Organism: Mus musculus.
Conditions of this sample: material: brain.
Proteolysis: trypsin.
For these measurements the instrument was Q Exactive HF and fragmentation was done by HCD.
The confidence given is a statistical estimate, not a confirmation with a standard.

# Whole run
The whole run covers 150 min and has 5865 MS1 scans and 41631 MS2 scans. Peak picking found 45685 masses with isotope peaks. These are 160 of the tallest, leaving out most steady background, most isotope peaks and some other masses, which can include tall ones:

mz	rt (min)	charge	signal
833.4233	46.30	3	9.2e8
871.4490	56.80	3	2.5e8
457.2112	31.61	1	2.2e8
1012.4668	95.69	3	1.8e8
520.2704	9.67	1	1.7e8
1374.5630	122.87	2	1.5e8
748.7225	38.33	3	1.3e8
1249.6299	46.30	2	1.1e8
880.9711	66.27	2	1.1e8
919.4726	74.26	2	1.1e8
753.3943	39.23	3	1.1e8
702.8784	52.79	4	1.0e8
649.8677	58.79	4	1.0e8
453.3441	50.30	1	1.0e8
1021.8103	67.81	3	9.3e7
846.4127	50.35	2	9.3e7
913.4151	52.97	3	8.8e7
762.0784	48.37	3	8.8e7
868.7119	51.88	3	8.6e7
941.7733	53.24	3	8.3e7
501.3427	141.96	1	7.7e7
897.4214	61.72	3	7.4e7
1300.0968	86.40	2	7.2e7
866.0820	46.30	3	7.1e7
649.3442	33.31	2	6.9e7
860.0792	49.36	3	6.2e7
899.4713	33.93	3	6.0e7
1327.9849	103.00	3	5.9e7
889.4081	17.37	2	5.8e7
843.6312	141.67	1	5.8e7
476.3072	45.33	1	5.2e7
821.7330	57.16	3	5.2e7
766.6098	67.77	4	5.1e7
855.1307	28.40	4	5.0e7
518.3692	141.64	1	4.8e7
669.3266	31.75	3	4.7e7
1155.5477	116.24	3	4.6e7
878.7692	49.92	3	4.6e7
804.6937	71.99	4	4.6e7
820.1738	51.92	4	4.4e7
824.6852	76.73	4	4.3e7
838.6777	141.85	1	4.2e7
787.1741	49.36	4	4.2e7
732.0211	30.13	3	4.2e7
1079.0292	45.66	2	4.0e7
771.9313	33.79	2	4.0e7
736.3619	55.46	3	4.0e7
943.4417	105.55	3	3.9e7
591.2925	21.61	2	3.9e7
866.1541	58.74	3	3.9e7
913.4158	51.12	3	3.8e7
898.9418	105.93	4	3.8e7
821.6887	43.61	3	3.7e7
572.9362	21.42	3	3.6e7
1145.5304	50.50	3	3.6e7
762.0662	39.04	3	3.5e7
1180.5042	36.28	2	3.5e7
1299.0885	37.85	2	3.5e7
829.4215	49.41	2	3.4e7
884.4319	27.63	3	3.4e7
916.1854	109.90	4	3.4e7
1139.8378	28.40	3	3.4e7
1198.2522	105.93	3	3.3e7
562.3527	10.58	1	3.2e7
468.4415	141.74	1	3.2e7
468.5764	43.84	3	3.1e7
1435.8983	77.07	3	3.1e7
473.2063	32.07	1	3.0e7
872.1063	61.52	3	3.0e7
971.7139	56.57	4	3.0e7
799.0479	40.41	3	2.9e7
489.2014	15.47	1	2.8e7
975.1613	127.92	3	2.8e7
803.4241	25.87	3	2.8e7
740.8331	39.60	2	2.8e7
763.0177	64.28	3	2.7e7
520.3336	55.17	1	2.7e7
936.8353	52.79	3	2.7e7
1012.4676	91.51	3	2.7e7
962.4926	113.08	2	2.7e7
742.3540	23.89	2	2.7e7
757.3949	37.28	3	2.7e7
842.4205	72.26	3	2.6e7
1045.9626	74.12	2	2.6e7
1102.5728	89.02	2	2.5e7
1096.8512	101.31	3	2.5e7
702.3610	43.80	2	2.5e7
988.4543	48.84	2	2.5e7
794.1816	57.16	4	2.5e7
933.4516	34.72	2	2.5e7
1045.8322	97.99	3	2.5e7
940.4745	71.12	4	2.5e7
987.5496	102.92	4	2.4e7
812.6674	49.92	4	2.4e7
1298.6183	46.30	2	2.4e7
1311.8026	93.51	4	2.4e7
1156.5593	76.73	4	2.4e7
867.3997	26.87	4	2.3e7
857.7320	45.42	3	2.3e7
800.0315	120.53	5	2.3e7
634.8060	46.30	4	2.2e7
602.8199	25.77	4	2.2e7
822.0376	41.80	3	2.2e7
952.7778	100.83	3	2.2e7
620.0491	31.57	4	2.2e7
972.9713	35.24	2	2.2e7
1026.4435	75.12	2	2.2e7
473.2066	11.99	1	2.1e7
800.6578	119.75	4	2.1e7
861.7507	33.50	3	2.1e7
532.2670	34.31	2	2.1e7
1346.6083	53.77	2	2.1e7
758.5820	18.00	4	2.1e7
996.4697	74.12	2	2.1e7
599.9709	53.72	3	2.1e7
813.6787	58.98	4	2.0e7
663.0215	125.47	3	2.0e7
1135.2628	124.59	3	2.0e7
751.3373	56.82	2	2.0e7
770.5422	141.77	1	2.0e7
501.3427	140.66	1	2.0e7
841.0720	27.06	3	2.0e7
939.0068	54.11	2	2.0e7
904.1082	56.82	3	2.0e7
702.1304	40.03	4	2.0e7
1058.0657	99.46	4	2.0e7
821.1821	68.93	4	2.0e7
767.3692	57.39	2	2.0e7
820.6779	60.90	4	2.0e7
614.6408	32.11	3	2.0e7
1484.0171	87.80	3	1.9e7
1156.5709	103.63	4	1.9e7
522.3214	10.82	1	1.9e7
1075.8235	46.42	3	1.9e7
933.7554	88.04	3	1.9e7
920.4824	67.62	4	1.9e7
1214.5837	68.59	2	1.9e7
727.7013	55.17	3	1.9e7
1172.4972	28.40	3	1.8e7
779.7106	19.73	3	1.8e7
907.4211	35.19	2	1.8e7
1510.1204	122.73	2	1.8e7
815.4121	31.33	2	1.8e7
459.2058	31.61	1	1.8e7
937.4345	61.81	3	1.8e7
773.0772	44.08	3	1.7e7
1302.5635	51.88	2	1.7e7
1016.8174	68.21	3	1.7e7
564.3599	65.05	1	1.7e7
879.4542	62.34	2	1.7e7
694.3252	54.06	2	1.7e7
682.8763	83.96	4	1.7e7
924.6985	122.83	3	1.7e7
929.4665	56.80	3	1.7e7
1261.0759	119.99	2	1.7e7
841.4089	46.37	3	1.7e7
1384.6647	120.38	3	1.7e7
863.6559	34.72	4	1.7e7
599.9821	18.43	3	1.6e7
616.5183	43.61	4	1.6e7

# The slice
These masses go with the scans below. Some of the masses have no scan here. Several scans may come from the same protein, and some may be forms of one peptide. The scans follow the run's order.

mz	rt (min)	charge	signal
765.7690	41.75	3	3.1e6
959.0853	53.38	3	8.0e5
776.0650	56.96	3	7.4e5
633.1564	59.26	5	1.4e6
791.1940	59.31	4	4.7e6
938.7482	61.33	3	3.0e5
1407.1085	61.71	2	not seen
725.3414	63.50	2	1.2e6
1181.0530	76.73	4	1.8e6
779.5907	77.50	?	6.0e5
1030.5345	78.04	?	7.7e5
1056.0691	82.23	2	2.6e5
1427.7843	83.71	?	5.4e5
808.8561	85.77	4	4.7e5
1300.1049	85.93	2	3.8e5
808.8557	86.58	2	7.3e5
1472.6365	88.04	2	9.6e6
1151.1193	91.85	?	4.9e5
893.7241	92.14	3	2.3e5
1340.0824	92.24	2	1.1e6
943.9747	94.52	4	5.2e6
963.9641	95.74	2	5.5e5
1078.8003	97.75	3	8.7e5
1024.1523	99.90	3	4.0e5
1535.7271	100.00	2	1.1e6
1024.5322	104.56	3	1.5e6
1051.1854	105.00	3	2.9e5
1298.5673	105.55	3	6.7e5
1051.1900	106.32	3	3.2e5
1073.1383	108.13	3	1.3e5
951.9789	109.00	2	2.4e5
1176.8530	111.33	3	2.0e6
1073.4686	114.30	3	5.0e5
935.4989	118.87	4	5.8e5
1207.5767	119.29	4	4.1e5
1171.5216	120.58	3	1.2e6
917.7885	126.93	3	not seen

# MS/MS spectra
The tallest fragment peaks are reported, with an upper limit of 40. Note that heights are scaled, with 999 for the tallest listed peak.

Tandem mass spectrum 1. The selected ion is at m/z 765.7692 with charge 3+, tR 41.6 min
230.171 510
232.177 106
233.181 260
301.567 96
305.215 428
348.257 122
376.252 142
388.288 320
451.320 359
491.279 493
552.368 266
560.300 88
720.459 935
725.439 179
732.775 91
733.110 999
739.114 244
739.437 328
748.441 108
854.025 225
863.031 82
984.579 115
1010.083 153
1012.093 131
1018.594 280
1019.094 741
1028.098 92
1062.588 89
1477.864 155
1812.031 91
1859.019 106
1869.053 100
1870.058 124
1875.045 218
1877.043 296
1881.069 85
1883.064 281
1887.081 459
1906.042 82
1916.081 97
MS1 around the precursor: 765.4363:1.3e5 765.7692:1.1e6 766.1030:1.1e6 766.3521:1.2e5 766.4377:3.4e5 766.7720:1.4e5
Peak annotations: 451.320 = y1, 552.368 = y2, 720.459 = y4, 376.252 = b1, 491.279 = b2, 854.025 = y10-H3PO4++, 560.300 = b3-H3PO4, 1477.864 = b8-H3PO4, 739.437 = b8-H3PO4++, 348.257 = a1, 733.110 = precursor-H3PO4+++, 305.215 = tag ion
Assignment: [+304.2071]-ADS[+79.9663]RESLK[+304.2071]PATK[+304.2071], probability 0.75; else [+304.2071]-ADSRES[+79.9663]LK[+304.2071]PATK[+304.2071], probability 0.20
The doubt is over which residue is modified.

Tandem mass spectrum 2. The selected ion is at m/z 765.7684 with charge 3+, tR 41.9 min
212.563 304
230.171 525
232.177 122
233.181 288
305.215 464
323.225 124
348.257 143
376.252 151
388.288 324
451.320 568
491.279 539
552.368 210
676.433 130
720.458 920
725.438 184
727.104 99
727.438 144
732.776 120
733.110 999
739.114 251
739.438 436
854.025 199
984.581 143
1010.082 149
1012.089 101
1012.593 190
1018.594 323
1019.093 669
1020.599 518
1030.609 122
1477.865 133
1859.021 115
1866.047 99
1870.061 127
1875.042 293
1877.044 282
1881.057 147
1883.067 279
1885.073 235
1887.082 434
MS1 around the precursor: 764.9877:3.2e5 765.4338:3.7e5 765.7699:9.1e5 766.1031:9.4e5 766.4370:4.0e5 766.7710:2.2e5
Peak annotations: 451.320 = y1, 552.368 = y2, 720.458 = y4, 376.252 = b1, 491.279 = b2, 854.025 = y10-H3PO4++, 1477.865 = b8-H3PO4, 739.438 = b8-H3PO4++, 348.257 = a1, 733.110 = precursor-H3PO4+++, 305.215 = tag ion
Assignment: [+304.2071]-ADS[+79.9663]RESLK[+304.2071]PATK[+304.2071], probability 0.50; else [+304.2071]-ADSRES[+79.9663]LK[+304.2071]PATK[+304.2071], probability 0.40
The doubt is over which residue is modified.

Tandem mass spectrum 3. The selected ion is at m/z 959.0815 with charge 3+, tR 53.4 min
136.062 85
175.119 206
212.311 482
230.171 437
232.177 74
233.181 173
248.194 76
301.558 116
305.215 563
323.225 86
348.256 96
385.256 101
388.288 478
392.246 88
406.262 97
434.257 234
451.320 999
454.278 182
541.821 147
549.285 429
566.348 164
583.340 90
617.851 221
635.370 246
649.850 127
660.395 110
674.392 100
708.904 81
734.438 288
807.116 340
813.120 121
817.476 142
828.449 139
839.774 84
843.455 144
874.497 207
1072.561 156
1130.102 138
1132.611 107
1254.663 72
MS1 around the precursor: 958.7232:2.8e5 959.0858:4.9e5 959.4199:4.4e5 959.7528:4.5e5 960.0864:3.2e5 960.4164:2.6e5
Peak annotations: 451.320 = y1, 566.348 = y2, 434.257 = b1, 549.285 = b2, 541.821 = b4++, 635.370 = y3-H3PO4, 734.438 = y4-H3PO4, 649.850 = b6-H3PO4++, 406.262 = a1, 305.215 = tag ion
Assignment: [+304.2071]-EDTK[+304.2071]M[+15.9949]S[+79.9663]IS[+79.9663]EGT[+79.9663]VS[+79.9663]DK[+304.2071], probability 0.95

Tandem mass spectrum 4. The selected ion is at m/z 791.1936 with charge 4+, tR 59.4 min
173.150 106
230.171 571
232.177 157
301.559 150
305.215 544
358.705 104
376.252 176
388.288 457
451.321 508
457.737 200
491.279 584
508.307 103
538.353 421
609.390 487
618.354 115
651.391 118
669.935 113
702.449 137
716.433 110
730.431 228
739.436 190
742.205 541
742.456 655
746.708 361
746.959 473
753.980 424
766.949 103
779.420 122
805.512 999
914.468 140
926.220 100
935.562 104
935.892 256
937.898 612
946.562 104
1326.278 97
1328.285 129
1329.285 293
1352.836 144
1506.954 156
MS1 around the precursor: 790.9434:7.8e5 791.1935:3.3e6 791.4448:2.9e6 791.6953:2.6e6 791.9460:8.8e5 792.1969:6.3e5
Peak annotations: 451.321 = y1, 538.353 = y2, 609.390 = y3, 805.512 = y5, 669.935 = y7++, 1506.954 = y9, 753.980 = y9++, 376.252 = b1, 491.279 = b2, 358.705 = b4-H3PO4++, 779.420 = b8-H3PO4++, 702.449 = int. K[+304.2071]PAT, 305.215 = tag ion
Assignment: [+304.2071]-ADS[+79.9663]RES[+79.9663]LK[+304.2071]PATK[+304.2071]PVASK[+304.2071], probability 0.99

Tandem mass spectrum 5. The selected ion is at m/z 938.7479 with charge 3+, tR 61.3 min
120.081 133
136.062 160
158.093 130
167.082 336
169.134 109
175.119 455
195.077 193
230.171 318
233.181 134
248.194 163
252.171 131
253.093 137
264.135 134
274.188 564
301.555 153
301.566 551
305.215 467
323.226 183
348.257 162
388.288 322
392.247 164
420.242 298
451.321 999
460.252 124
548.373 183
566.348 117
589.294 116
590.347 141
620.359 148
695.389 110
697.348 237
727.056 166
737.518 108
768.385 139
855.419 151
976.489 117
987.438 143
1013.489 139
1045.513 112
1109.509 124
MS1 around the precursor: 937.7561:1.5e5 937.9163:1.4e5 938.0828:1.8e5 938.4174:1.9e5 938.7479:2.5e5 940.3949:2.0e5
Peak annotations: 451.321 = y1, 566.348 = y2, 695.389 = y3, 420.242 = b1, 697.348 = b3, 768.385 = b4, 855.419 = b5, 1013.489 = b7, 392.247 = a1, 305.215 = tag ion
Assignment: [+304.2071]-DYNASASTIS[+79.9663]PPSS[+79.9663]M[+15.9949]EEDK[+304.2071] isolated at M+1, probability 0.25; else [+304.2071]-DYNASASTIS[+79.9663]PPS[+79.9663]SM[+15.9949]EEDK[+304.2071] isolated at M+1, probability 0.20; else [+304.2071]-DYNASAST[+79.9663]IS[+79.9663]PPSSM[+15.9949]EEDK[+304.2071] isolated at M+1, probability 0.20; else [+304.2071]-DYNASAST[+79.9663]ISPPSS[+79.9663]M[+15.9949]EEDK[+304.2071] isolated at M+1, probability 0.05
The doubt is over which residue is modified.

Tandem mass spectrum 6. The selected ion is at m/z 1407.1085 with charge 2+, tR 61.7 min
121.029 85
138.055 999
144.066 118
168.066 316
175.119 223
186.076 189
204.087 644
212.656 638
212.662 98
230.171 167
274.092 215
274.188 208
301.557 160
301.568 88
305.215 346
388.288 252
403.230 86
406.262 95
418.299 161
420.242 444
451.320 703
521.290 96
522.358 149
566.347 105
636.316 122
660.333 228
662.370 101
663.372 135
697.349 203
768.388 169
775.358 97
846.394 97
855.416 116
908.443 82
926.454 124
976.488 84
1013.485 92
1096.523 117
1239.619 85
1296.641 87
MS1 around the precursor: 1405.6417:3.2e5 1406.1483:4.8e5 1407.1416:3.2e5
Peak annotations: 451.320 = y1, 566.347 = y2, 420.242 = b1, 697.349 = b3, 768.388 = b4, 855.416 = b5, 926.454 = b6, 1013.485 = b7, 908.443 = b6-H2O, 1096.523 = b8-H2O, 1296.641 = b10-H3PO4, 305.215 = tag ion
Assignment: [+304.2071]-DYNASASTIS[+79.9663]PPSS[+79.9663]M[+15.9949]EEDK[+304.2071], probability 0.35; else [+304.2071]-DYNASASTIS[+79.9663]PPS[+79.9663]SM[+15.9949]EEDK[+304.2071], probability 0.30; else [+304.2071]-DYNASAST[+79.9663]ISPPSS[+79.9663]M[+15.9949]EEDK[+304.2071], probability 0.15; else [+304.2071]-DYNASAST[+79.9663]ISPPS[+79.9663]SM[+15.9949]EEDK[+304.2071], probability 0.10
The doubt is over which residue is modified.

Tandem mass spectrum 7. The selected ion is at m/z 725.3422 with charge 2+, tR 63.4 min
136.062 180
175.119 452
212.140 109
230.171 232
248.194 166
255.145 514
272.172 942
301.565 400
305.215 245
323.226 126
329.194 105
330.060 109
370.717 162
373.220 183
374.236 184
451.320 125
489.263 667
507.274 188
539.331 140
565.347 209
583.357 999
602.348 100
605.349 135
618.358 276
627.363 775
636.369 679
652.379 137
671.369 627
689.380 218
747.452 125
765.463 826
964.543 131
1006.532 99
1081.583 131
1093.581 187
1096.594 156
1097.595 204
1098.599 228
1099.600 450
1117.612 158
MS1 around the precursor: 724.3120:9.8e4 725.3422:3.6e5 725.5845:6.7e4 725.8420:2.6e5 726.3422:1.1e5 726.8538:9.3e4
Peak annotations: 175.119 = y1, 272.172 = y2, 373.220 = y3, 583.357 = y5, 255.145 = y2-NH3, 565.347 = y5-H2O, 652.379 = y6-H3PO4, 765.463 = y7-H3PO4, 489.263 = b2-H3PO4, 602.348 = b3-H3PO4, 305.215 = tag ion
Assignment: [+304.2071]-S[+79.9663]DIS[+79.9663]PLTPR, probability 0.90; else [+304.2071]-S[+79.9663]DISPLT[+79.9663]PR, probability 0.10
The doubt is over which residue is modified.

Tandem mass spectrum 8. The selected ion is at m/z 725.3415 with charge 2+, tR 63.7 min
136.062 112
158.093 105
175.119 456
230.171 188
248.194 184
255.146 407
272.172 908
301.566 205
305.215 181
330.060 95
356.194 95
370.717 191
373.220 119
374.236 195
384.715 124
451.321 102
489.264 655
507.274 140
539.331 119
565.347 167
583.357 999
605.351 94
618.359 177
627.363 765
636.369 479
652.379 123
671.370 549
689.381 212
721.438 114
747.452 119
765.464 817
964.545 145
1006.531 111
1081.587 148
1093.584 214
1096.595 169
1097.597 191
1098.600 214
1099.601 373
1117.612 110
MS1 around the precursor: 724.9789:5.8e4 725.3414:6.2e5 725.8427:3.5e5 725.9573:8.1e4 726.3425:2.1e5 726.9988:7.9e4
Same precursor as scan 7 and at about the same time. Shared peaks include scan 7's y1, y2, y3 and y5.
Peak annotations: 175.119 = y1, 272.172 = y2, 373.220 = y3, 583.357 = y5, 158.093 = y1-NH3, 255.146 = y2-NH3, 356.194 = y3-NH3, 565.347 = y5-H2O, 652.379 = y6-H3PO4, 765.464 = y7-H3PO4, 489.264 = b2-H3PO4, 305.215 = tag ion
Assignment: [+304.2071]-S[+79.9663]DIS[+79.9663]PLTPR, probability 0.98

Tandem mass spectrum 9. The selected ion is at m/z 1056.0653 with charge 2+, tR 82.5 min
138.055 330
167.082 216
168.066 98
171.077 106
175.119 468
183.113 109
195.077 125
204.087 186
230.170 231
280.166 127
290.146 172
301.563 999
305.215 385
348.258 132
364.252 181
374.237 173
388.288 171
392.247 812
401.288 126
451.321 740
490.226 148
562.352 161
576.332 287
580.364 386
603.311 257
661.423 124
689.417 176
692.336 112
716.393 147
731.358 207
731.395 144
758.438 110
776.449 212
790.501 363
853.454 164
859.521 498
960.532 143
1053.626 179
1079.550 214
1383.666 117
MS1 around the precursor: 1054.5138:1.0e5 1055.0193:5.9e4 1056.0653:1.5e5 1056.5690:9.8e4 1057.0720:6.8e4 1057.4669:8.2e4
Peak annotations: 451.321 = y1, 580.364 = y2, 790.501 = y4, 392.247 = b1, 576.332 = b3, 689.417 = b4, 776.449 = b5, 960.532 = b7, 562.352 = y2-H2O, 859.521 = y5-H3PO4, 1053.626 = y7-H3PO4, 758.438 = b5-H2O, 364.252 = a1, 661.423 = a4, 305.215 = tag ion
Assignment: [+304.2071]-SPSLSPSPPS[+79.9663]PIEK[+304.2071], probability 0.99

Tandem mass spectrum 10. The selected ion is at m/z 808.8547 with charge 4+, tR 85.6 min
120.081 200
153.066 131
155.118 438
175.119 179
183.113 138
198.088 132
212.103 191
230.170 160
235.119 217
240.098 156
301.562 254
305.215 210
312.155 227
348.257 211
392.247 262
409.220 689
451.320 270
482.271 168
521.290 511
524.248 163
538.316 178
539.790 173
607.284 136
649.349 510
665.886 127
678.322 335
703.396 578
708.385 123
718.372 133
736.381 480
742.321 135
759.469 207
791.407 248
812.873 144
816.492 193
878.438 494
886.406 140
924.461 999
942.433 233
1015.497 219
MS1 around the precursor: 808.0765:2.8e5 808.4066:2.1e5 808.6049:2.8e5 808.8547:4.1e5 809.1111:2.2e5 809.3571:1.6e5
Peak annotations: 175.119 = y1, 409.220 = y3, 524.248 = y4, 742.321 = y6, 942.433 = y8, 392.247 = b1, 521.290 = b2, 649.349 = b3, 736.381 = b4, 607.284 = y5-CH4SO, 678.322 = y6-CH4SO, 791.407 = y7-CH4SO, 878.438 = y8-CH4SO, 1015.497 = y9-CH4SO, 718.372 = b4-H2O, 708.385 = a4, 120.081 = immonium F, 305.215 = tag ion
Assignment: [+304.2071]-SEQSSM[+15.9949]SIEFGQES[+79.9663]PEHSLAM[+15.9949]DFSR, probability 0.45; else [+304.2071]-SEQSS[+79.9663]M[+15.9949]SIEFGQESPEHSLAM[+15.9949]DFSR, probability 0.20; else [+304.2071]-SEQSSM[+15.9949]S[+79.9663]IEFGQESPEHSLAM[+15.9949]DFSR, probability 0.15
The doubt is over which residue is modified.

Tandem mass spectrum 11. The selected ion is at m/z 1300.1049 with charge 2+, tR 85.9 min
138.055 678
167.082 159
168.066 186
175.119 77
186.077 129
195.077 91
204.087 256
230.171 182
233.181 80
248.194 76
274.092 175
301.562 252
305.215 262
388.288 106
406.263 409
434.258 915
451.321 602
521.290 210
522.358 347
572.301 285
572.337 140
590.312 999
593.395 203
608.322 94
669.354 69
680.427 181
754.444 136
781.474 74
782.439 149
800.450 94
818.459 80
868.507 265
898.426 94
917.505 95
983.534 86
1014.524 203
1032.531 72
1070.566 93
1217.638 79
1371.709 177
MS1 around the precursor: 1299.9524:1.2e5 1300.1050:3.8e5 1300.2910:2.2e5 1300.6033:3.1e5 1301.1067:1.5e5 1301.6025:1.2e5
Peak annotations: 451.321 = y1, 522.358 = y2, 593.395 = y3, 680.427 = y4, 781.474 = y5, 868.507 = y6, 983.534 = y7, 1070.566 = y8, 1217.638 = y9, 1371.709 = y11, 434.258 = b1, 521.290 = b2, 608.322 = b3, 818.459 = b5, 590.312 = b3-H2O, 800.450 = b5-H2O, 406.263 = a1, 305.215 = tag ion
Assignment: [+304.2071]-ESSPLY[+79.9663]S[+79.9663]PGFSDSTSAAK[+304.2071], probability 0.65; else [+304.2071]-ESS[+79.9663]PLYS[+79.9663]PGFSDSTSAAK[+304.2071], probability 0.30
The doubt is over which residue is modified.

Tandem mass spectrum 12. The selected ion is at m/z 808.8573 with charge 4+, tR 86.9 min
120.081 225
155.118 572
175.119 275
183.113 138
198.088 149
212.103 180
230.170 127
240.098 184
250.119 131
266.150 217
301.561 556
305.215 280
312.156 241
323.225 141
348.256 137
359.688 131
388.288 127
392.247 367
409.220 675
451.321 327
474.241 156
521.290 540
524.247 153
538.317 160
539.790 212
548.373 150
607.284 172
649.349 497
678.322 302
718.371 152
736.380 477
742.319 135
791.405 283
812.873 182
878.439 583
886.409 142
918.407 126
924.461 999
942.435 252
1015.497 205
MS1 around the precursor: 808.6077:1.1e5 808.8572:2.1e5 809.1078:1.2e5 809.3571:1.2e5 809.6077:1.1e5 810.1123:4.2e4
Peak annotations: 175.119 = y1, 409.220 = y3, 524.247 = y4, 742.319 = y6, 942.435 = y8, 392.247 = b1, 521.290 = b2, 649.349 = b3, 736.380 = b4, 607.284 = y5-CH4SO, 678.322 = y6-CH4SO, 791.405 = y7-CH4SO, 878.439 = y8-CH4SO, 1015.497 = y9-CH4SO, 918.407 = y16-H3PO4++, 718.371 = b4-H2O, 120.081 = immonium F, 305.215 = tag ion
Assignment: [+304.2071]-SEQSSM[+15.9949]SIEFGQES[+79.9663]PEHSLAM[+15.9949]DFSR, probability 0.75; else [+304.2071]-SEQSS[+79.9663]M[+15.9949]SIEFGQESPEHSLAM[+15.9949]DFSR, probability 0.05; else [+304.2071]-SEQSSM[+15.9949]S[+79.9663]IEFGQESPEHSLAM[+15.9949]DFSR, probability 0.05
The doubt is over which residue is modified.

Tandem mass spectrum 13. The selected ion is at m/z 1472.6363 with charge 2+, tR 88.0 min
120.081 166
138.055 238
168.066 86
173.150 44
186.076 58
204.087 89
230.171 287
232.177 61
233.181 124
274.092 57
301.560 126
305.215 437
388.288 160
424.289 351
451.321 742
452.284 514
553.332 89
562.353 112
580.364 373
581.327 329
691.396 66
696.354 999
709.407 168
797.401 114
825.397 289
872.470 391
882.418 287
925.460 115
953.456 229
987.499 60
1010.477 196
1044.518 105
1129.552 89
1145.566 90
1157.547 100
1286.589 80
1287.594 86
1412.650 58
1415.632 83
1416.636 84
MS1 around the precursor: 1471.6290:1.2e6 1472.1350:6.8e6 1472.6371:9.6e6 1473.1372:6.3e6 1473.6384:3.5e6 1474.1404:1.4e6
Peak annotations: 451.321 = y1, 580.364 = y2, 709.407 = y3, 872.470 = y4, 987.499 = y5, 1044.518 = y6, 1145.566 = y7, 452.284 = b1, 581.327 = b2, 696.354 = b3, 825.397 = b4, 882.418 = b5, 953.456 = b6, 1010.477 = b7, 1157.547 = b8, 1286.589 = b9, 1415.632 = b10, 562.353 = y2-H2O, 691.396 = y3-H2O, 424.289 = a1, 553.332 = a2, 797.401 = a4, 925.460 = a6, 1129.552 = a8, 120.081 = immonium F, 305.215 = tag ion, 1287.594 = b9 M+1, 1416.636 = b10 M+1
Assignment: [+304.2071]-FEDEGAGFEESS[+79.9663]ETGDYEEK[+304.2071] isolated at M+1, probability 0.50; else [+304.2071]-FEDEGAGFEES[+79.9663]SETGDYEEK[+304.2071] isolated at M+1, probability 0.45
The doubt is over which residue is modified.

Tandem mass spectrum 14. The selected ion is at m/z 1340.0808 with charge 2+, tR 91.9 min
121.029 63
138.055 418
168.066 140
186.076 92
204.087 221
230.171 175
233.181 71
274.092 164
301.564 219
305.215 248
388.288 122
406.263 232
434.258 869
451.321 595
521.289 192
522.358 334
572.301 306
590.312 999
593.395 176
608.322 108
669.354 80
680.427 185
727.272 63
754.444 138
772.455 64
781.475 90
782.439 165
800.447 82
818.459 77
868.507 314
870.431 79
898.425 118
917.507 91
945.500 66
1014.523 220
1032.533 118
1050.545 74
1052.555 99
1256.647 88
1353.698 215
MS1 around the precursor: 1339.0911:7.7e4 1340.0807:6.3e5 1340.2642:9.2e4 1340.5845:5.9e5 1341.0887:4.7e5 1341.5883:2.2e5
Peak annotations: 451.321 = y1, 522.358 = y2, 593.395 = y3, 680.427 = y4, 781.475 = y5, 868.507 = y6, 434.258 = b1, 521.289 = b2, 608.322 = b3, 818.459 = b5, 1052.555 = y8-H3PO4, 1256.647 = y10-H3PO4, 1353.698 = y11-H3PO4, 590.312 = b3-H2O, 800.447 = b5-H2O, 406.263 = a1, 305.215 = tag ion
Assignment: [+304.2071]-ESSPLY[+79.9663]S[+79.9663]PGFS[+79.9663]DSTSAAK[+304.2071], probability 0.55; else [+304.2071]-ESS[+79.9663]PLYS[+79.9663]PGFS[+79.9663]DSTSAAK[+304.2071], probability 0.30
The doubt is over which residue is modified.

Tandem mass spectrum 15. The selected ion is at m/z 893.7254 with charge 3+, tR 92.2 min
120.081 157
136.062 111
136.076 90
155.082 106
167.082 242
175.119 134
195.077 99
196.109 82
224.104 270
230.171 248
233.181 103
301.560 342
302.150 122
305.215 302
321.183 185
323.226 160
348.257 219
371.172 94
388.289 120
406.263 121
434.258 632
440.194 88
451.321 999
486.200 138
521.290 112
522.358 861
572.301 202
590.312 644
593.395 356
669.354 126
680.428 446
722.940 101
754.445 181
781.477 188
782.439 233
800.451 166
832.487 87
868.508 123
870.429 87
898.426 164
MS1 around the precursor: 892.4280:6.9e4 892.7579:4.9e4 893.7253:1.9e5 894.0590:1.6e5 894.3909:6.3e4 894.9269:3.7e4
Peak annotations: 451.321 = y1, 522.358 = y2, 593.395 = y3, 680.428 = y4, 781.477 = y5, 868.508 = y6, 434.258 = b1, 521.290 = b2, 898.426 = b5, 590.312 = b3-H3PO4, 800.451 = b5-H3PO4, 406.263 = a1, 870.429 = a5, 155.082 = int. PG, 302.150 = int. PGF, 120.081 = immonium F, 136.076 = immonium Y, 305.215 = tag ion
Assignment: [+304.2071]-ESS[+79.9663]PLYS[+79.9663]PGFS[+79.9663]DSTSAAK[+304.2071], probability 0.65; else [+304.2071]-ESS[+79.9663]PLY[+79.9663]S[+79.9663]PGFSDSTSAAK[+304.2071], probability 0.25; else [+304.2071]-ESS[+79.9663]PLY[+79.9663]SPGFS[+79.9663]DSTSAAK[+304.2071], probability 0.05
The doubt is over which residue is modified.

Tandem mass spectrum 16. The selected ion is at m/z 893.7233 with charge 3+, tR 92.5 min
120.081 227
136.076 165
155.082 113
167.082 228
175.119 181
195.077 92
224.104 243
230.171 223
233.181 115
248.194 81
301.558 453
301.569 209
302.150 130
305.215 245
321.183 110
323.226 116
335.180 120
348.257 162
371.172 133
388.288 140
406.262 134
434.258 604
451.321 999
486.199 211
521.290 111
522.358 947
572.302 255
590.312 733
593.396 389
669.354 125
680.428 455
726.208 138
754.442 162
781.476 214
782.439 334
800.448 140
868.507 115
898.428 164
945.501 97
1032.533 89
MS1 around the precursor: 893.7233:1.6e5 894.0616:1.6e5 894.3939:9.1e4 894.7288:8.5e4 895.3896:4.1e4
Peak annotations: 451.321 = y1, 522.358 = y2, 593.396 = y3, 680.428 = y4, 781.476 = y5, 868.507 = y6, 434.258 = b1, 521.290 = b2, 898.428 = b5, 590.312 = b3-H3PO4, 800.448 = b5-H3PO4, 406.262 = a1, 155.082 = int. PG, 302.150 = int. PGF, 120.081 = immonium F, 136.076 = immonium Y, 305.215 = tag ion
Assignment: [+304.2071]-ESS[+79.9663]PLYS[+79.9663]PGFS[+79.9663]DSTSAAK[+304.2071], probability 0.65; else [+304.2071]-ESS[+79.9663]PLY[+79.9663]S[+79.9663]PGFSDSTSAAK[+304.2071], probability 0.25; else [+304.2071]-ESS[+79.9663]PLY[+79.9663]SPGFS[+79.9663]DSTSAAK[+304.2071], probability 0.05
The doubt is over which residue is modified.

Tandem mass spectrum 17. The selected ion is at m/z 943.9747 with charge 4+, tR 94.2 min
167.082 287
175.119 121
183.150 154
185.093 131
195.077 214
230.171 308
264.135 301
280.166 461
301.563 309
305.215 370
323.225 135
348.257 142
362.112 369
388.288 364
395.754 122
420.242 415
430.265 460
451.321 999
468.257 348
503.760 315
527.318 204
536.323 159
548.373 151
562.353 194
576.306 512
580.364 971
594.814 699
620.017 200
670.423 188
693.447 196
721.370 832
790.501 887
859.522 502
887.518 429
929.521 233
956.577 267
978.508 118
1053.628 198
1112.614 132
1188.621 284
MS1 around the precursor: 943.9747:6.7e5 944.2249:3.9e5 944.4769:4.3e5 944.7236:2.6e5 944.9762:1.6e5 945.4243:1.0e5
Against scan 9, the neutral mass is about 1661.75 Da heavier. The peaks in common include scan 9's y1, y2 and y4.
Peak annotations: 451.321 = y1, 580.364 = y2, 693.447 = y3, 790.501 = y4, 395.754 = y4++, 576.306 = y7++, 420.242 = b1, 721.370 = b4, 503.760 = b6++, 562.353 = y2-H2O, 859.522 = y5-H3PO4, 430.265 = y5-H3PO4++, 956.577 = y6-H3PO4, 1053.628 = y7-H3PO4, 527.318 = y7-H3PO4++, 1188.621 = b8-H3PO4, 594.814 = b8-H3PO4++, 978.508 = b12-H3PO4++, 167.082 = int. PS-H2O, 185.093 = int. PS, 362.112 = int. PPS[+79.9663], 305.215 = tag ion
Assignment: [+304.2071]-DVSDERLS[+79.9663]PAK[+304.2071]S[+79.9663]PSLSPSPPS[+79.9663]PIEK[+304.2071], probability 0.80; else [+304.2071]-DVSDERLS[+79.9663]PAK[+304.2071]SPSLSPS[+79.9663]PPS[+79.9663]PIEK[+304.2071], probability 0.10; else [+304.2071]-DVSDERLS[+79.9663]PAK[+304.2071]SPSLS[+79.9663]PSPPS[+79.9663]PIEK[+304.2071], probability 0.05
The doubt is over which residue is modified.

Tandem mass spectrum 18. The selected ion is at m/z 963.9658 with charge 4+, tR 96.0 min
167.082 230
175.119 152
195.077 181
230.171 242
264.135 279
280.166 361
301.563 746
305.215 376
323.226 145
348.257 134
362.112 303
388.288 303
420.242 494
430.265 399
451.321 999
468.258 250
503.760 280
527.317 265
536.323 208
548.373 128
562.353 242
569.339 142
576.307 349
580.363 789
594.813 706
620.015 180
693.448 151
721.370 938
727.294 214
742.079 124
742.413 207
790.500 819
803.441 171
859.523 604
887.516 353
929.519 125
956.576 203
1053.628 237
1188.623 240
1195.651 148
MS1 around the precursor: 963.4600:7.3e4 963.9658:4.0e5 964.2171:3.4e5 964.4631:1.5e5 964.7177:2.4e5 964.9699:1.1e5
Peak annotations: 451.321 = y1, 580.363 = y2, 693.448 = y3, 790.500 = y4, 576.307 = y7++, 420.242 = b1, 721.370 = b4, 503.760 = b6++, 562.353 = y2-H2O, 859.523 = y5-H3PO4, 430.265 = y5-H3PO4++, 956.576 = y6-H3PO4, 1053.628 = y7-H3PO4, 527.317 = y7-H3PO4++, 1188.623 = b8-H3PO4, 594.813 = b8-H3PO4++, 362.112 = int. PS[+79.9663]P, 305.215 = tag ion
Assignment: [+304.2071]-DVSDERLS[+79.9663]PAK[+304.2071]SPSLS[+79.9663]PS[+79.9663]PPS[+79.9663]PIEK[+304.2071], probability 0.25; else [+304.2071]-DVSDERLS[+79.9663]PAK[+304.2071]S[+79.9663]PSLSPS[+79.9663]PPS[+79.9663]PIEK[+304.2071], probability 0.25; else [+304.2071]-DVSDERLS[+79.9663]PAK[+304.2071]S[+79.9663]PSLS[+79.9663]PSPPS[+79.9663]PIEK[+304.2071], probability 0.20; else [+304.2071]-DVSDERLS[+79.9663]PAK[+304.2071]SPS[+79.9663]LSPS[+79.9663]PPS[+79.9663]PIEK[+304.2071], probability 0.05
The doubt is over which residue is modified.

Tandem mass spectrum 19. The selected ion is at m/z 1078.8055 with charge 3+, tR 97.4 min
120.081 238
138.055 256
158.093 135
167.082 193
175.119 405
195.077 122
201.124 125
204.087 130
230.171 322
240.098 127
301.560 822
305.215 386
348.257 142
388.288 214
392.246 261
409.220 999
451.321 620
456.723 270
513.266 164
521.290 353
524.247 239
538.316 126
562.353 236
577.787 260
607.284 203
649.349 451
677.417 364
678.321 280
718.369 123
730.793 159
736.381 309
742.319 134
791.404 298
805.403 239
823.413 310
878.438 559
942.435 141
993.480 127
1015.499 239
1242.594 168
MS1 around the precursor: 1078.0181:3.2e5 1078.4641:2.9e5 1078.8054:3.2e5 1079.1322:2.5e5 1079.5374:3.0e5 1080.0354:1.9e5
Peak annotations: 175.119 = y1, 409.220 = y3, 524.247 = y4, 392.246 = b1, 521.290 = b2, 649.349 = b3, 736.381 = b4, 823.413 = b5, 158.093 = y1-NH3, 718.369 = b4-H2O, 805.403 = b5-H2O, 120.081 = immonium F, 305.215 = tag ion
Assignment: [+304.2071]-SEQSSMSIEFGQESPEHS[+79.9663]FAMDFSR, probability 0.45; else [+304.2071]-SEQSSMS[+79.9663]IEFGQESPEHSFAMDFSR, probability 0.20; else [+304.2071]-SEQSSMSIEFGQES[+79.9663]PEHSFAMDFSR, probability 0.20
The doubt is over which residue is modified.

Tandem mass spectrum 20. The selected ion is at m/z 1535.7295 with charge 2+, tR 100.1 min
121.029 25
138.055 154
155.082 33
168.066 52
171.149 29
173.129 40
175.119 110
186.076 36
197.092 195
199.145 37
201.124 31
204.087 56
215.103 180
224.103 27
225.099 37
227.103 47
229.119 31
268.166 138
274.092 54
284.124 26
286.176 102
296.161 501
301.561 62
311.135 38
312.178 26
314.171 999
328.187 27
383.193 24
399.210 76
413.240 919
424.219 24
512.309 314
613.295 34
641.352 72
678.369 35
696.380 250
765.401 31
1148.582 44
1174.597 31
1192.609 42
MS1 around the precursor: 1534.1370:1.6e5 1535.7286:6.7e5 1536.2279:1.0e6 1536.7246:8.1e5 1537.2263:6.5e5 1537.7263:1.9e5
Peak annotations: 175.119 = y1, 312.178 = y2, 399.210 = y3, 696.380 = y6, 215.103 = b2, 314.171 = b3, 413.240 = b4, 512.309 = b5, 641.352 = b6, 678.369 = y6-H2O, 765.401 = y7-H3PO4, 1192.609 = y12-H3PO4, 197.092 = b2-H2O, 296.161 = b3-H2O, 286.176 = a3, 171.149 = int. VV-CO, 173.129 = int. TV-CO, 199.145 = int. VV, 201.124 = int. TV, 225.099 = int. SH, 227.103 = int. EP, 229.119 = int. VE, 328.187 = int. VVE
Assignment: [+42.0106]-ATVVVEATEPEPSGSIGNPAASTS[+79.9663]PSLSHR, probability 0.85

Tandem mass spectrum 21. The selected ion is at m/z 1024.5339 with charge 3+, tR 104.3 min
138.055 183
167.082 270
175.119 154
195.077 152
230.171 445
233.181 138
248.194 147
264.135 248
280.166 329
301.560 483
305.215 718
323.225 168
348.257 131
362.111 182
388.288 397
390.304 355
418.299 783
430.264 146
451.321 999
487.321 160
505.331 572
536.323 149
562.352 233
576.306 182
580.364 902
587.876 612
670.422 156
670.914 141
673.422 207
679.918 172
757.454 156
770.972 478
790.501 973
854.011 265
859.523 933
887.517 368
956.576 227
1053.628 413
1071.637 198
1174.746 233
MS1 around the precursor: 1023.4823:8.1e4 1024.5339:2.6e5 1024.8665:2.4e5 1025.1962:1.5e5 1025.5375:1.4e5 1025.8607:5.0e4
Against scan 9, this peptide measures about 960.46 Da heavier. Recurring here: scan 9's y1, y2 and y4.
Peak annotations: 451.321 = y1, 580.364 = y2, 790.501 = y4, 576.306 = y7++, 418.299 = b1, 505.331 = b2, 673.422 = b4, 562.352 = y2-H2O, 859.523 = y5-H3PO4, 430.264 = y5-H3PO4++, 956.576 = y6-H3PO4, 1053.628 = y7-H3PO4, 487.321 = b2-H2O, 1174.746 = b6-H3PO4, 587.876 = b6-H3PO4++, 679.918 = b8-H3PO4++, 390.304 = a1, 362.111 = int. PS[+79.9663]P, 305.215 = tag ion
Assignment: [+304.2071]-LSPAK[+304.2071]S[+79.9663]PSLSPS[+79.9663]PPS[+79.9663]PIEK[+304.2071], probability 0.55; else [+304.2071]-LSPAK[+304.2071]S[+79.9663]PSLS[+79.9663]PSPPS[+79.9663]PIEK[+304.2071], probability 0.35
The doubt is over which residue is modified.

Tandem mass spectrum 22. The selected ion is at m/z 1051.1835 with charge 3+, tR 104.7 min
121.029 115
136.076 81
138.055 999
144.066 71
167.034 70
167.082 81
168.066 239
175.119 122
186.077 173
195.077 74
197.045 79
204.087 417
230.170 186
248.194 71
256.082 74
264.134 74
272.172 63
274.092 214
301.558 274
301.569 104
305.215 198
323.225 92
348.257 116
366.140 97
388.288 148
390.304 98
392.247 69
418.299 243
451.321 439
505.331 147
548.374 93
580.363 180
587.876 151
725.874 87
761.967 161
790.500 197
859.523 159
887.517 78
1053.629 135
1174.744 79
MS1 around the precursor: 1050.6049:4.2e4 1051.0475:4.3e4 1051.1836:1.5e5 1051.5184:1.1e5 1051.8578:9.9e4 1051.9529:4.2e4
Compared with scan 9, this peptide measures about 1040.41 Da heavier. The peaks in common include that scan's y1, y2 and y4.
Peak annotations: 451.321 = y1, 580.363 = y2, 790.500 = y4, 418.299 = b1, 505.331 = b2, 859.523 = y5-H3PO4, 1053.629 = y7-H3PO4, 1174.744 = b6-H3PO4, 587.876 = b6-H3PO4++, 390.304 = a1, 305.215 = tag ion
Assignment: [+304.2071]-LSPAK[+304.2071]S[+79.9663]PSLS[+79.9663]PS[+79.9663]PPS[+79.9663]PIEK[+304.2071], probability 0.55; else [+304.2071]-LSPAK[+304.2071]S[+79.9663]PS[+79.9663]LS[+79.9663]PSPPS[+79.9663]PIEK[+304.2071], probability 0.15; else [+304.2071]-LSPAK[+304.2071]S[+79.9663]PS[+79.9663]LSPS[+79.9663]PPS[+79.9663]PIEK[+304.2071], probability 0.15
The doubt is over which residue is modified.

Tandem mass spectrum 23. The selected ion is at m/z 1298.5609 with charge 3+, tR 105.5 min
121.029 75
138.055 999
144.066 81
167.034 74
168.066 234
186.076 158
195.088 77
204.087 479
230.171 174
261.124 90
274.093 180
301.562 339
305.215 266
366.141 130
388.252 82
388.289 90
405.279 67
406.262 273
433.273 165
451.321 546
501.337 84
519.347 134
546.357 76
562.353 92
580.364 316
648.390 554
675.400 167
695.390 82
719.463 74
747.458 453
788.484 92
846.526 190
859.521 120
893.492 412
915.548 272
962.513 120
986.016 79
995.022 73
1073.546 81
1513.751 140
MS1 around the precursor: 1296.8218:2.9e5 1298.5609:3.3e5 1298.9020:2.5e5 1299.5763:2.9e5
Peak annotations: 451.321 = y1, 580.364 = y2, 695.390 = y3, 893.492 = y5, 406.262 = b1, 519.347 = b2, 648.390 = b3, 747.458 = b4, 846.526 = b5, 562.353 = y2-H2O, 962.513 = y6-H3PO4, 1513.751 = y10-H3PO4, 501.337 = b2-H2O, 915.548 = b6-H2O, 719.463 = a4, 195.088 = int. GH, 261.124 = int. PY, 305.215 = tag ion
Assignment: [+304.2071]-TLEVVSPS[+79.9663]QS[+79.9663]VTGSAGHT[+79.9663]PYYQS[+79.9663]PTDEK[+304.2071], probability 0.40; else [+304.2071]-TLEVVSPS[+79.9663]QSVT[+79.9663]GSAGHT[+79.9663]PYYQS[+79.9663]PTDEK[+304.2071], probability 0.25; else [+304.2071]-TLEVVSPSQS[+79.9663]VT[+79.9663]GSAGHT[+79.9663]PYYQS[+79.9663]PTDEK[+304.2071], probability 0.15; else [+304.2071]-TLEVVSPS[+79.9663]QS[+79.9663]VT[+79.9663]GSAGHTPYYQS[+79.9663]PTDEK[+304.2071], probability 0.10
The doubt is over which residue is modified.

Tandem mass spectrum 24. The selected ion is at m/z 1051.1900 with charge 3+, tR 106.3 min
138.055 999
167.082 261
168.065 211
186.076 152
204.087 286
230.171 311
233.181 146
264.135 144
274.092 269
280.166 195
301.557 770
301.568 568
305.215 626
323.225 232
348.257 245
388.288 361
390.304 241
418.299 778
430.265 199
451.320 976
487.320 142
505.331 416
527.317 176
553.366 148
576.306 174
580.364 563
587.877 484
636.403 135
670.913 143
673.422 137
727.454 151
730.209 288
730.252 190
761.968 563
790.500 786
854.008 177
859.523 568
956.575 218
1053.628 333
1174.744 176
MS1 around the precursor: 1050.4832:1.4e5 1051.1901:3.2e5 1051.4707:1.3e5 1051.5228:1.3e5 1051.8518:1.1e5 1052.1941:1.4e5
Compared with scan 9, this peptide measures about 1040.43 Da heavier. Recurring here: scan 9's y1, y2 and y4.
Peak annotations: 451.320 = y1, 580.364 = y2, 790.500 = y4, 576.306 = y7++, 418.299 = b1, 505.331 = b2, 673.422 = b4, 553.366 = b5++, 859.523 = y5-H3PO4, 430.265 = y5-H3PO4++, 956.575 = y6-H3PO4, 1053.628 = y7-H3PO4, 527.317 = y7-H3PO4++, 487.320 = b2-H2O, 1174.744 = b6-H3PO4, 587.877 = b6-H3PO4++, 636.403 = b7-H3PO4++, 390.304 = a1, 305.215 = tag ion
Assignment: [+304.2071]-LSPAK[+304.2071]S[+79.9663]PSLS[+79.9663]PS[+79.9663]PPS[+79.9663]PIEK[+304.2071], probability 0.80; else [+304.2071]-LSPAK[+304.2071]S[+79.9663]PS[+79.9663]LSPS[+79.9663]PPS[+79.9663]PIEK[+304.2071], probability 0.10; else [+304.2071]-LSPAK[+304.2071]S[+79.9663]PS[+79.9663]LS[+79.9663]PSPPS[+79.9663]PIEK[+304.2071], probability 0.10
The doubt is over which residue is modified.

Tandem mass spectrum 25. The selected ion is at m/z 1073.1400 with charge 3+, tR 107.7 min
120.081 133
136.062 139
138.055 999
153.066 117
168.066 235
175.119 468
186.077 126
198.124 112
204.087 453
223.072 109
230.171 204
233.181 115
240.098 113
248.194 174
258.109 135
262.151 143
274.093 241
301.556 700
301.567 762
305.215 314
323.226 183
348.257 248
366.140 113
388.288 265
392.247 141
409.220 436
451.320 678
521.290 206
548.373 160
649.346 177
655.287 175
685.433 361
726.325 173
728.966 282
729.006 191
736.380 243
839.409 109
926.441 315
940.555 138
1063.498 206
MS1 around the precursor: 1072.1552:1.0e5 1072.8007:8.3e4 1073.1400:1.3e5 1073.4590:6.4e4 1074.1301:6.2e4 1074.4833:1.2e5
Peak annotations: 175.119 = y1, 262.151 = y2, 409.220 = y3, 655.287 = y5, 726.325 = y6, 839.409 = y7, 926.441 = y8, 1063.498 = y9, 392.247 = b1, 521.290 = b2, 649.346 = b3, 736.380 = b4, 120.081 = immonium F, 305.215 = tag ion
Assignment: [+304.2071]-SEQSS[+79.9663]M[+15.9949]SIEFGQESPEHSLAMDFSR isolated at M+1, probability 0.40; else [+304.2071]-SEQSSM[+15.9949]SIEFGQES[+79.9663]PEHSLAMDFSR isolated at M+1, probability 0.30; else [+304.2071]-SEQSSM[+15.9949]S[+79.9663]IEFGQESPEHSLAMDFSR isolated at M+1, probability 0.25
The doubt is over which residue is modified.

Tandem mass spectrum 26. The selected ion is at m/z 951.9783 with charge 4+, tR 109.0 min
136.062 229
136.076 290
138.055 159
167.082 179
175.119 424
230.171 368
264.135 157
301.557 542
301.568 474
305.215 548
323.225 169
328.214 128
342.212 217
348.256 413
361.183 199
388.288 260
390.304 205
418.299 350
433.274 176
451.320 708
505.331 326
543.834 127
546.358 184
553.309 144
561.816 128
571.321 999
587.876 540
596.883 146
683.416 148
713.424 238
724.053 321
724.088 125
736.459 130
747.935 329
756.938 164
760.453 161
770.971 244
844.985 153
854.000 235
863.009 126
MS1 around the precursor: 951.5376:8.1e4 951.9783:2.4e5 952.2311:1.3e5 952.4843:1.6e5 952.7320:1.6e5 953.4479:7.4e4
Peak annotations: 175.119 = y1, 361.183 = y3, 571.321 = y5, 418.299 = b1, 505.331 = b2, 553.309 = y5-H2O, 543.834 = y7-H3PO4++, 713.424 = y10-H3PO4++, 756.938 = y11-H3PO4++, 854.000 = y13-H3PO4++, 587.876 = b6-H3PO4++, 736.459 = b9-H3PO4++, 390.304 = a1, 305.215 = tag ion
Assignment: [+304.2071]-LSPAK[+304.2071]S[+79.9663]PSLS[+79.9663]PS[+79.9663]PPSPIEK[+304.2071]T[+79.9663]PLGER, probability 0.55; else [+304.2071]-LSPAK[+304.2071]S[+79.9663]PS[+79.9663]LSPS[+79.9663]PPSPIEK[+304.2071]T[+79.9663]PLGER, probability 0.05; else [+304.2071]-LSPAK[+304.2071]SPS[+79.9663]LS[+79.9663]PS[+79.9663]PPSPIEK[+304.2071]T[+79.9663]PLGER, probability 0.05; else [+304.2071]-LSPAK[+304.2071]S[+79.9663]PSLSPS[+79.9663]PPS[+79.9663]PIEK[+304.2071]T[+79.9663]PLGER, probability 0.05
The doubt is over which residue is modified.

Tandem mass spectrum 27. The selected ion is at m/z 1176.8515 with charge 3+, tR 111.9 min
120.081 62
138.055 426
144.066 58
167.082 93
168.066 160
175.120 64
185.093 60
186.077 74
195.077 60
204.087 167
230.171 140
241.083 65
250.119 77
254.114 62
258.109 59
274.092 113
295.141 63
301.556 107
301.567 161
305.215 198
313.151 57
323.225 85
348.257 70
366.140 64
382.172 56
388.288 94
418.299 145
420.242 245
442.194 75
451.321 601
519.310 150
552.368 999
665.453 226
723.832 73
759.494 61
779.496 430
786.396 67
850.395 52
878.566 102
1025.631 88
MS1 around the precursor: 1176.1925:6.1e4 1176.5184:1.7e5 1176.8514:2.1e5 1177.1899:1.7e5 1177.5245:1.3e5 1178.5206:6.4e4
Peak annotations: 451.321 = y1, 552.368 = y2, 665.453 = y3, 779.496 = y4, 878.566 = y5, 1025.631 = y6, 420.242 = b1, 519.310 = b2, 850.395 = b5-H3PO4, 167.082 = int. PS-H2O, 185.093 = int. PS, 258.109 = int. QE, 295.141 = int. PSQ-H2O, 313.151 = int. PSQ, 442.194 = int. PSQE, 120.081 = immonium F, 305.215 = tag ion
Assignment: [+304.2071]-DVM[+15.9949]S[+79.9663]DETNNEETES[+79.9663]PSQEFVNITK[+304.2071] isolated at M+1, probability 0.35; else [+304.2071]-DVM[+15.9949]SDET[+79.9663]NNEETES[+79.9663]PSQEFVNITK[+304.2071] isolated at M+1, probability 0.15; else [+304.2071]-DVM[+15.9949]S[+79.9663]DETNNEETESPS[+79.9663]QEFVNITK[+304.2071] isolated at M+1, probability 0.10; else [+304.2071]-DVM[+15.9949]S[+79.9663]DET[+79.9663]NNEETESPSQEFVNITK[+304.2071] isolated at M+1, probability 0.05
The doubt is over which residue is modified.

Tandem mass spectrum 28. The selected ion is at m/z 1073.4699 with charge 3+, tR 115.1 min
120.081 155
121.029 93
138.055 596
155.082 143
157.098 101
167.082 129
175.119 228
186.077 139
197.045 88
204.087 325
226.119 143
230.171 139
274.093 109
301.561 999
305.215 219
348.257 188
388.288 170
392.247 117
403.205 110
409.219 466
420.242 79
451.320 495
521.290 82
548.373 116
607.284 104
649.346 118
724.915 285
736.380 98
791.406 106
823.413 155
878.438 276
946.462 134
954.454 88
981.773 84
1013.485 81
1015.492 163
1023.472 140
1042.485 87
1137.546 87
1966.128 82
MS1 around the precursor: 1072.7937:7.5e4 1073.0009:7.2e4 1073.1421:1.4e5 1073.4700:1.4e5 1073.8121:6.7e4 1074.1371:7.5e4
Peak annotations: 175.119 = y1, 409.219 = y3, 392.247 = b1, 521.290 = b2, 649.346 = b3, 736.380 = b4, 823.413 = b5, 954.454 = b6, 607.284 = y5-CH4SO, 791.406 = y7-CH4SO, 1023.472 = b7-H2O, 1137.546 = b8-NH3, 120.081 = immonium F, 305.215 = tag ion
Assignment: [+304.2071]-SEQSSMSIEFGQESPEHS[+79.9663]LAM[+15.9949]DFSR isolated at M+2, probability 0.45; else [+304.2071]-SEQSSMSIEFGQES[+79.9663]PEHSLAM[+15.9949]DFSR isolated at M+2, probability 0.30; else [+304.2071]-SEQSSMS[+79.9663]IEFGQESPEHSLAM[+15.9949]DFSR isolated at M+2, probability 0.15
The doubt is over which residue is modified.

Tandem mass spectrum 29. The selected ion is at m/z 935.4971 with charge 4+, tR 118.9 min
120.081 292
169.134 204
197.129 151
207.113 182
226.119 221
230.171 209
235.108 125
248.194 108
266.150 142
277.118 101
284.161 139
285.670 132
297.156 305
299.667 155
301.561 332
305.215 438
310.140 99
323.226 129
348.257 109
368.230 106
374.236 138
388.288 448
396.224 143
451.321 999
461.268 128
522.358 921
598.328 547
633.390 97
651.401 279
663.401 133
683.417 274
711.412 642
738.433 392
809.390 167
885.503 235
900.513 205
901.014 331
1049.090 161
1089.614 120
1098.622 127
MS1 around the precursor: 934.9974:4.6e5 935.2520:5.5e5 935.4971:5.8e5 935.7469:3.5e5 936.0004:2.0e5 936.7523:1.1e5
Peak annotations: 451.321 = y1, 522.358 = y2, 651.401 = y3, 738.433 = y4, 885.503 = y5, 809.390 = b4, 633.390 = y3-H2O, 461.268 = b2-H3PO4, 598.328 = b3-H3PO4, 299.667 = b3-H3PO4++, 711.412 = b4-H3PO4, 900.513 = b11-H3PO4++, 169.134 = int. VP-CO, 197.129 = int. VP, 207.113 = int. SF-CO, 226.119 = int. PQ, 235.108 = int. SF, 266.150 = int. PVS-H2O, 277.118 = int. FE, 284.161 = int. PVS, 297.156 = int. PQA, 396.224 = int. PQAV, 663.401 = int. TEK[+304.2071], 120.081 = immonium F, 305.215 = tag ion, 901.014 = b11-H3PO4++ M+1
Assignment: [+304.2071]-S[+79.9663]SHLPTEVTEK[+304.2071]PQAVPVSFEFSEAK[+304.2071] isolated at M+2, probability 0.55; else [+304.2071]-S[+79.9663]SHLPTEVTEK[+304.2071]PQ[+0.9840]AVPVSFEFSEAK[+304.2071] isolated at M+1, probability 0.25; else [+304.2071]-SS[+79.9663]HLPTEVTEK[+304.2071]PQAVPVSFEFSEAK[+304.2071] isolated at M+2, probability 0.10

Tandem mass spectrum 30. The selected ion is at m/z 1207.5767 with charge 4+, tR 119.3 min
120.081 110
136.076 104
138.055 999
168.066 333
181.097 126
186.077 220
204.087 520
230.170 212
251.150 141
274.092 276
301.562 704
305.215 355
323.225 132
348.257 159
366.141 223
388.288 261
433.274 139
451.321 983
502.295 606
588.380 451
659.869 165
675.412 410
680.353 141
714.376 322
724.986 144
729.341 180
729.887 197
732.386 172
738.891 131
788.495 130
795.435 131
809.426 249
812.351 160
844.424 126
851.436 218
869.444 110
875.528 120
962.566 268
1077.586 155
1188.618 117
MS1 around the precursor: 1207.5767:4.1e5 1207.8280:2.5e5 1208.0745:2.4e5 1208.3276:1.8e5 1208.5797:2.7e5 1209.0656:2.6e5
Peak annotations: 451.321 = y1, 588.380 = y2, 675.412 = y3, 788.495 = y4, 875.528 = y5, 962.566 = y6, 1077.586 = y7, 659.869 = y9++, 809.426 = y12++, 433.274 = b1, 812.351 = b4, 844.424 = b13++, 680.353 = b16+++, 1188.618 = y8-NH3, 502.295 = b2-H3PO4, 714.376 = b4-H3PO4, 851.436 = b5-H3PO4, 729.341 = b11-H2O++, 738.891 = b12-H3PO4++, 795.435 = b13-H3PO4++, 251.150 = int. LH, 136.076 = immonium Y, 305.215 = tag ion
Assignment: [+304.2071]-QS[+79.9663]PDHPTLGASVLHITENGPTEVDYS[+79.9663]PSDIQDSSLSHK[+304.2071], probability 0.60; else [+304.2071]-QS[+79.9663]PDHPTLGASVLHIT[+79.9663]ENGPTEVDYSPSDIQDSSLSHK[+304.2071], probability 0.10; else [+304.2071]-QS[+79.9663]PDHPTLGASVLHITENGPT[+79.9663]EVDYSPSDIQDSSLSHK[+304.2071], probability 0.10; else [+304.2071]-QS[+79.9663]PDHPTLGASVLHITENGPTEVDY[+79.9663]SPSDIQDSSLSHK[+304.2071], probability 0.05
The doubt is over which residue is modified.

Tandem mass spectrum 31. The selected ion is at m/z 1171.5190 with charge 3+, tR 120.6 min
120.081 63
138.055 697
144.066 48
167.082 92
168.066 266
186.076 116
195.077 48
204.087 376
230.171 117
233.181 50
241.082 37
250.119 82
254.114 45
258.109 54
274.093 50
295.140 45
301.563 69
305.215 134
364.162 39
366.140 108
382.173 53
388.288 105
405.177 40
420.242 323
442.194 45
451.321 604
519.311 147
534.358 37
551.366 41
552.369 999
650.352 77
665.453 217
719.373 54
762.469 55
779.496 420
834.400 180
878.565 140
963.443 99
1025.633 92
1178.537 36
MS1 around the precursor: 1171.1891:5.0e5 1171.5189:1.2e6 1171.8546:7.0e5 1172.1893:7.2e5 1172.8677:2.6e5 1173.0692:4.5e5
Peak annotations: 451.321 = y1, 552.369 = y2, 665.453 = y3, 779.496 = y4, 878.565 = y5, 1025.633 = y6, 420.242 = b1, 519.311 = b2, 650.352 = b3, 534.358 = y2-H2O, 762.469 = y4-NH3, 719.373 = b4-H3PO4, 834.400 = b5-H3PO4, 963.443 = b6-H3PO4, 1178.537 = b8-H3PO4, 258.109 = int. QE, 405.177 = int. QEF, 442.194 = int. PSQE, 120.081 = immonium F, 305.215 = tag ion
Assignment: [+304.2071]-DVMS[+79.9663]DETNNEETES[+79.9663]PSQEFVNITK[+304.2071] isolated at M+1, probability 0.60; else [+304.2071]-DVMS[+79.9663]DETNNEETESPS[+79.9663]QEFVNITK[+304.2071] isolated at M+1, probability 0.15; else [+304.2071]-DVMS[+79.9663]DETNNEET[+79.9663]ESPSQEFVNITK[+304.2071] isolated at M+1, probability 0.10; else [+304.2071]-DVMS[+79.9663]DET[+79.9663]NNEETESPSQEFVNITK[+304.2071] isolated at M+1, probability 0.05
The doubt is over which residue is modified.

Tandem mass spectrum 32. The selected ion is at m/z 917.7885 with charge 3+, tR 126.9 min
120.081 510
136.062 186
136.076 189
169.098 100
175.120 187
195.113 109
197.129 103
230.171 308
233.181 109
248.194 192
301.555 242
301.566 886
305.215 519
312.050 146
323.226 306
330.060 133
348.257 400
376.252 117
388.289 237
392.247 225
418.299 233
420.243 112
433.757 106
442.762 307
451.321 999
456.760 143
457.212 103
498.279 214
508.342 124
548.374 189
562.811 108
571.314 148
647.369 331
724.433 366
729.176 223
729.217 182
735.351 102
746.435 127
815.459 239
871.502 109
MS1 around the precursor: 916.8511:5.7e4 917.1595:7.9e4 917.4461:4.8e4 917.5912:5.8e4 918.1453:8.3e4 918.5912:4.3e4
Peak annotations: 451.321 = y1, 418.299 = b1, 647.369 = b4, 746.435 = b5, 724.433 = y4-H3PO4, 871.502 = y5-H3PO4, 815.459 = b6-H3PO4, 120.081 = immonium F, 305.215 = tag ion
Assignment: [+304.2071]-LGGDVS[+79.9663]PTQIDVSQFGS[+79.9663]FK[+304.2071] isolated at M+1, probability 0.90

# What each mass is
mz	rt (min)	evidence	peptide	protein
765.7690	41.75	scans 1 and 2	[+304.2071]-ADS[+79.9663]RESLK[+304.2071]PATK[+304.2071] (site uncertain)	Map1b
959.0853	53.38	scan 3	[+304.2071]-EDTK[+304.2071]M[+15.9949]S[+79.9663]IS[+79.9663]EGT[+79.9663]VS[+79.9663]DK[+304.2071]	Map1b
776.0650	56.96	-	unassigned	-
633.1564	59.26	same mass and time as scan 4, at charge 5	[+304.2071]-ADS[+79.9663]RES[+79.9663]LK[+304.2071]PATK[+304.2071]PVASK[+304.2071]	Map1b
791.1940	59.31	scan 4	[+304.2071]-ADS[+79.9663]RES[+79.9663]LK[+304.2071]PATK[+304.2071]PVASK[+304.2071]	Map1b
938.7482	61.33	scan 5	[+304.2071]-DYNASASTIS[+79.9663]PPSS[+79.9663]M[+15.9949]EEDK[+304.2071] isolated at M+1 (only a guess)	Map1b, if the peptide is right
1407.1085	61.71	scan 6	[+304.2071]-DYNASASTIS[+79.9663]PPSS[+79.9663]M[+15.9949]EEDK[+304.2071] (site uncertain)	Map1b
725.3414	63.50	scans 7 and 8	[+304.2071]-S[+79.9663]DIS[+79.9663]PLTPR	Map1b
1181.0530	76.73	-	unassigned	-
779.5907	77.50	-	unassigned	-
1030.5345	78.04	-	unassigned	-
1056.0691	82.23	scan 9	[+304.2071]-SPSLSPSPPS[+79.9663]PIEK[+304.2071]	Map1b
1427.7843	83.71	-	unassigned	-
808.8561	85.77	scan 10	[+304.2071]-SEQSSM[+15.9949]SIEFGQES[+79.9663]PEHSLAM[+15.9949]DFSR (site uncertain)	Map1b
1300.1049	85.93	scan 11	[+304.2071]-ESSPLY[+79.9663]S[+79.9663]PGFSDSTSAAK[+304.2071] (site uncertain)	Map1b
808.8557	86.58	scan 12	[+304.2071]-SEQSSM[+15.9949]SIEFGQES[+79.9663]PEHSLAM[+15.9949]DFSR (site uncertain)	Map1b
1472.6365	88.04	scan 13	[+304.2071]-FEDEGAGFEESS[+79.9663]ETGDYEEK[+304.2071] isolated at M+1 (site uncertain)	Map1b
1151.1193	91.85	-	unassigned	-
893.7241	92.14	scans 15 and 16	[+304.2071]-ESS[+79.9663]PLYS[+79.9663]PGFS[+79.9663]DSTSAAK[+304.2071] (site uncertain)	Map1b
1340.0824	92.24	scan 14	[+304.2071]-ESSPLY[+79.9663]S[+79.9663]PGFS[+79.9663]DSTSAAK[+304.2071] (site uncertain)	Map1b
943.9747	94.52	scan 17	[+304.2071]-DVSDERLS[+79.9663]PAK[+304.2071]S[+79.9663]PSLSPSPPS[+79.9663]PIEK[+304.2071] (site uncertain)	Map1b
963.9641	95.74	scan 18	[+304.2071]-DVSDERLS[+79.9663]PAK[+304.2071]SPSLS[+79.9663]PS[+79.9663]PPS[+79.9663]PIEK[+304.2071] (only a guess)	Map1b, if the peptide is right
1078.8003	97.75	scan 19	[+304.2071]-SEQSSMSIEFGQESPEHS[+79.9663]FAMDFSR (site uncertain)	a variant or close relative of Map1b
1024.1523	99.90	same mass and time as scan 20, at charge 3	[+42.0106]-ATVVVEATEPEPSGSIGNPAASTS[+79.9663]PSLSHR	Map1b
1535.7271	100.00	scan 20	[+42.0106]-ATVVVEATEPEPSGSIGNPAASTS[+79.9663]PSLSHR	Map1b
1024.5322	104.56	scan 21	[+304.2071]-LSPAK[+304.2071]S[+79.9663]PSLSPS[+79.9663]PPS[+79.9663]PIEK[+304.2071] (site uncertain)	Map1b
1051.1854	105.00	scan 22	[+304.2071]-LSPAK[+304.2071]S[+79.9663]PSLS[+79.9663]PS[+79.9663]PPS[+79.9663]PIEK[+304.2071] (site uncertain)	Map1b
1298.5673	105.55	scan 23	[+304.2071]-TLEVVSPS[+79.9663]QS[+79.9663]VTGSAGHT[+79.9663]PYYQS[+79.9663]PTDEK[+304.2071] (site uncertain)	Map1b
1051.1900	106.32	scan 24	[+304.2071]-LSPAK[+304.2071]S[+79.9663]PSLS[+79.9663]PS[+79.9663]PPS[+79.9663]PIEK[+304.2071] (site uncertain)	Map1b
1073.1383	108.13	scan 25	[+304.2071]-SEQSS[+79.9663]M[+15.9949]SIEFGQESPEHSLAMDFSR isolated at M+1 (site uncertain)	Map1b
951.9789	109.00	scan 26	[+304.2071]-LSPAK[+304.2071]S[+79.9663]PSLS[+79.9663]PS[+79.9663]PPSPIEK[+304.2071]T[+79.9663]PLGER (uncertain)	Map1b, if the peptide is right
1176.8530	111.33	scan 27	[+304.2071]-DVM[+15.9949]S[+79.9663]DETNNEETES[+79.9663]PSQEFVNITK[+304.2071] isolated at M+1 (only a guess)	Map1b, if the peptide is right
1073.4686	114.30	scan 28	[+304.2071]-SEQSSMSIEFGQESPEHS[+79.9663]LAM[+15.9949]DFSR isolated at M+2 (site uncertain)	Map1b
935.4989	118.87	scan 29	[+304.2071]-S[+79.9663]SHLPTEVTEK[+304.2071]PQAVPVSFEFSEAK[+304.2071] isolated at M+2 (modification uncertain)	Map1b
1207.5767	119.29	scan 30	[+304.2071]-QS[+79.9663]PDHPTLGASVLHITENGPTEVDYS[+79.9663]PSDIQDSSLSHK[+304.2071] (site uncertain)	Map1b
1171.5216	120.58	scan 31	[+304.2071]-DVMS[+79.9663]DETNNEETES[+79.9663]PSQEFVNITK[+304.2071] isolated at M+1 (site uncertain)	Map1b
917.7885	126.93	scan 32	[+304.2071]-LGGDVS[+79.9663]PTQIDVSQFGS[+79.9663]FK[+304.2071] isolated at M+1	Map1b

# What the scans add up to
- Scans 1, 2, 3, 4, 6, 7, 8, 9, 10, 11, 12, 13, 14, 15, 16, 17, 19, 20, 21, 22, 23, 24, 25, 28, 29, 30, 31 and 32: 18 peptides of Microtubule-associated protein 1B (Map1b, P14873) or of its close relatives. Scans 5, 18, 26 and 27 may belong here too.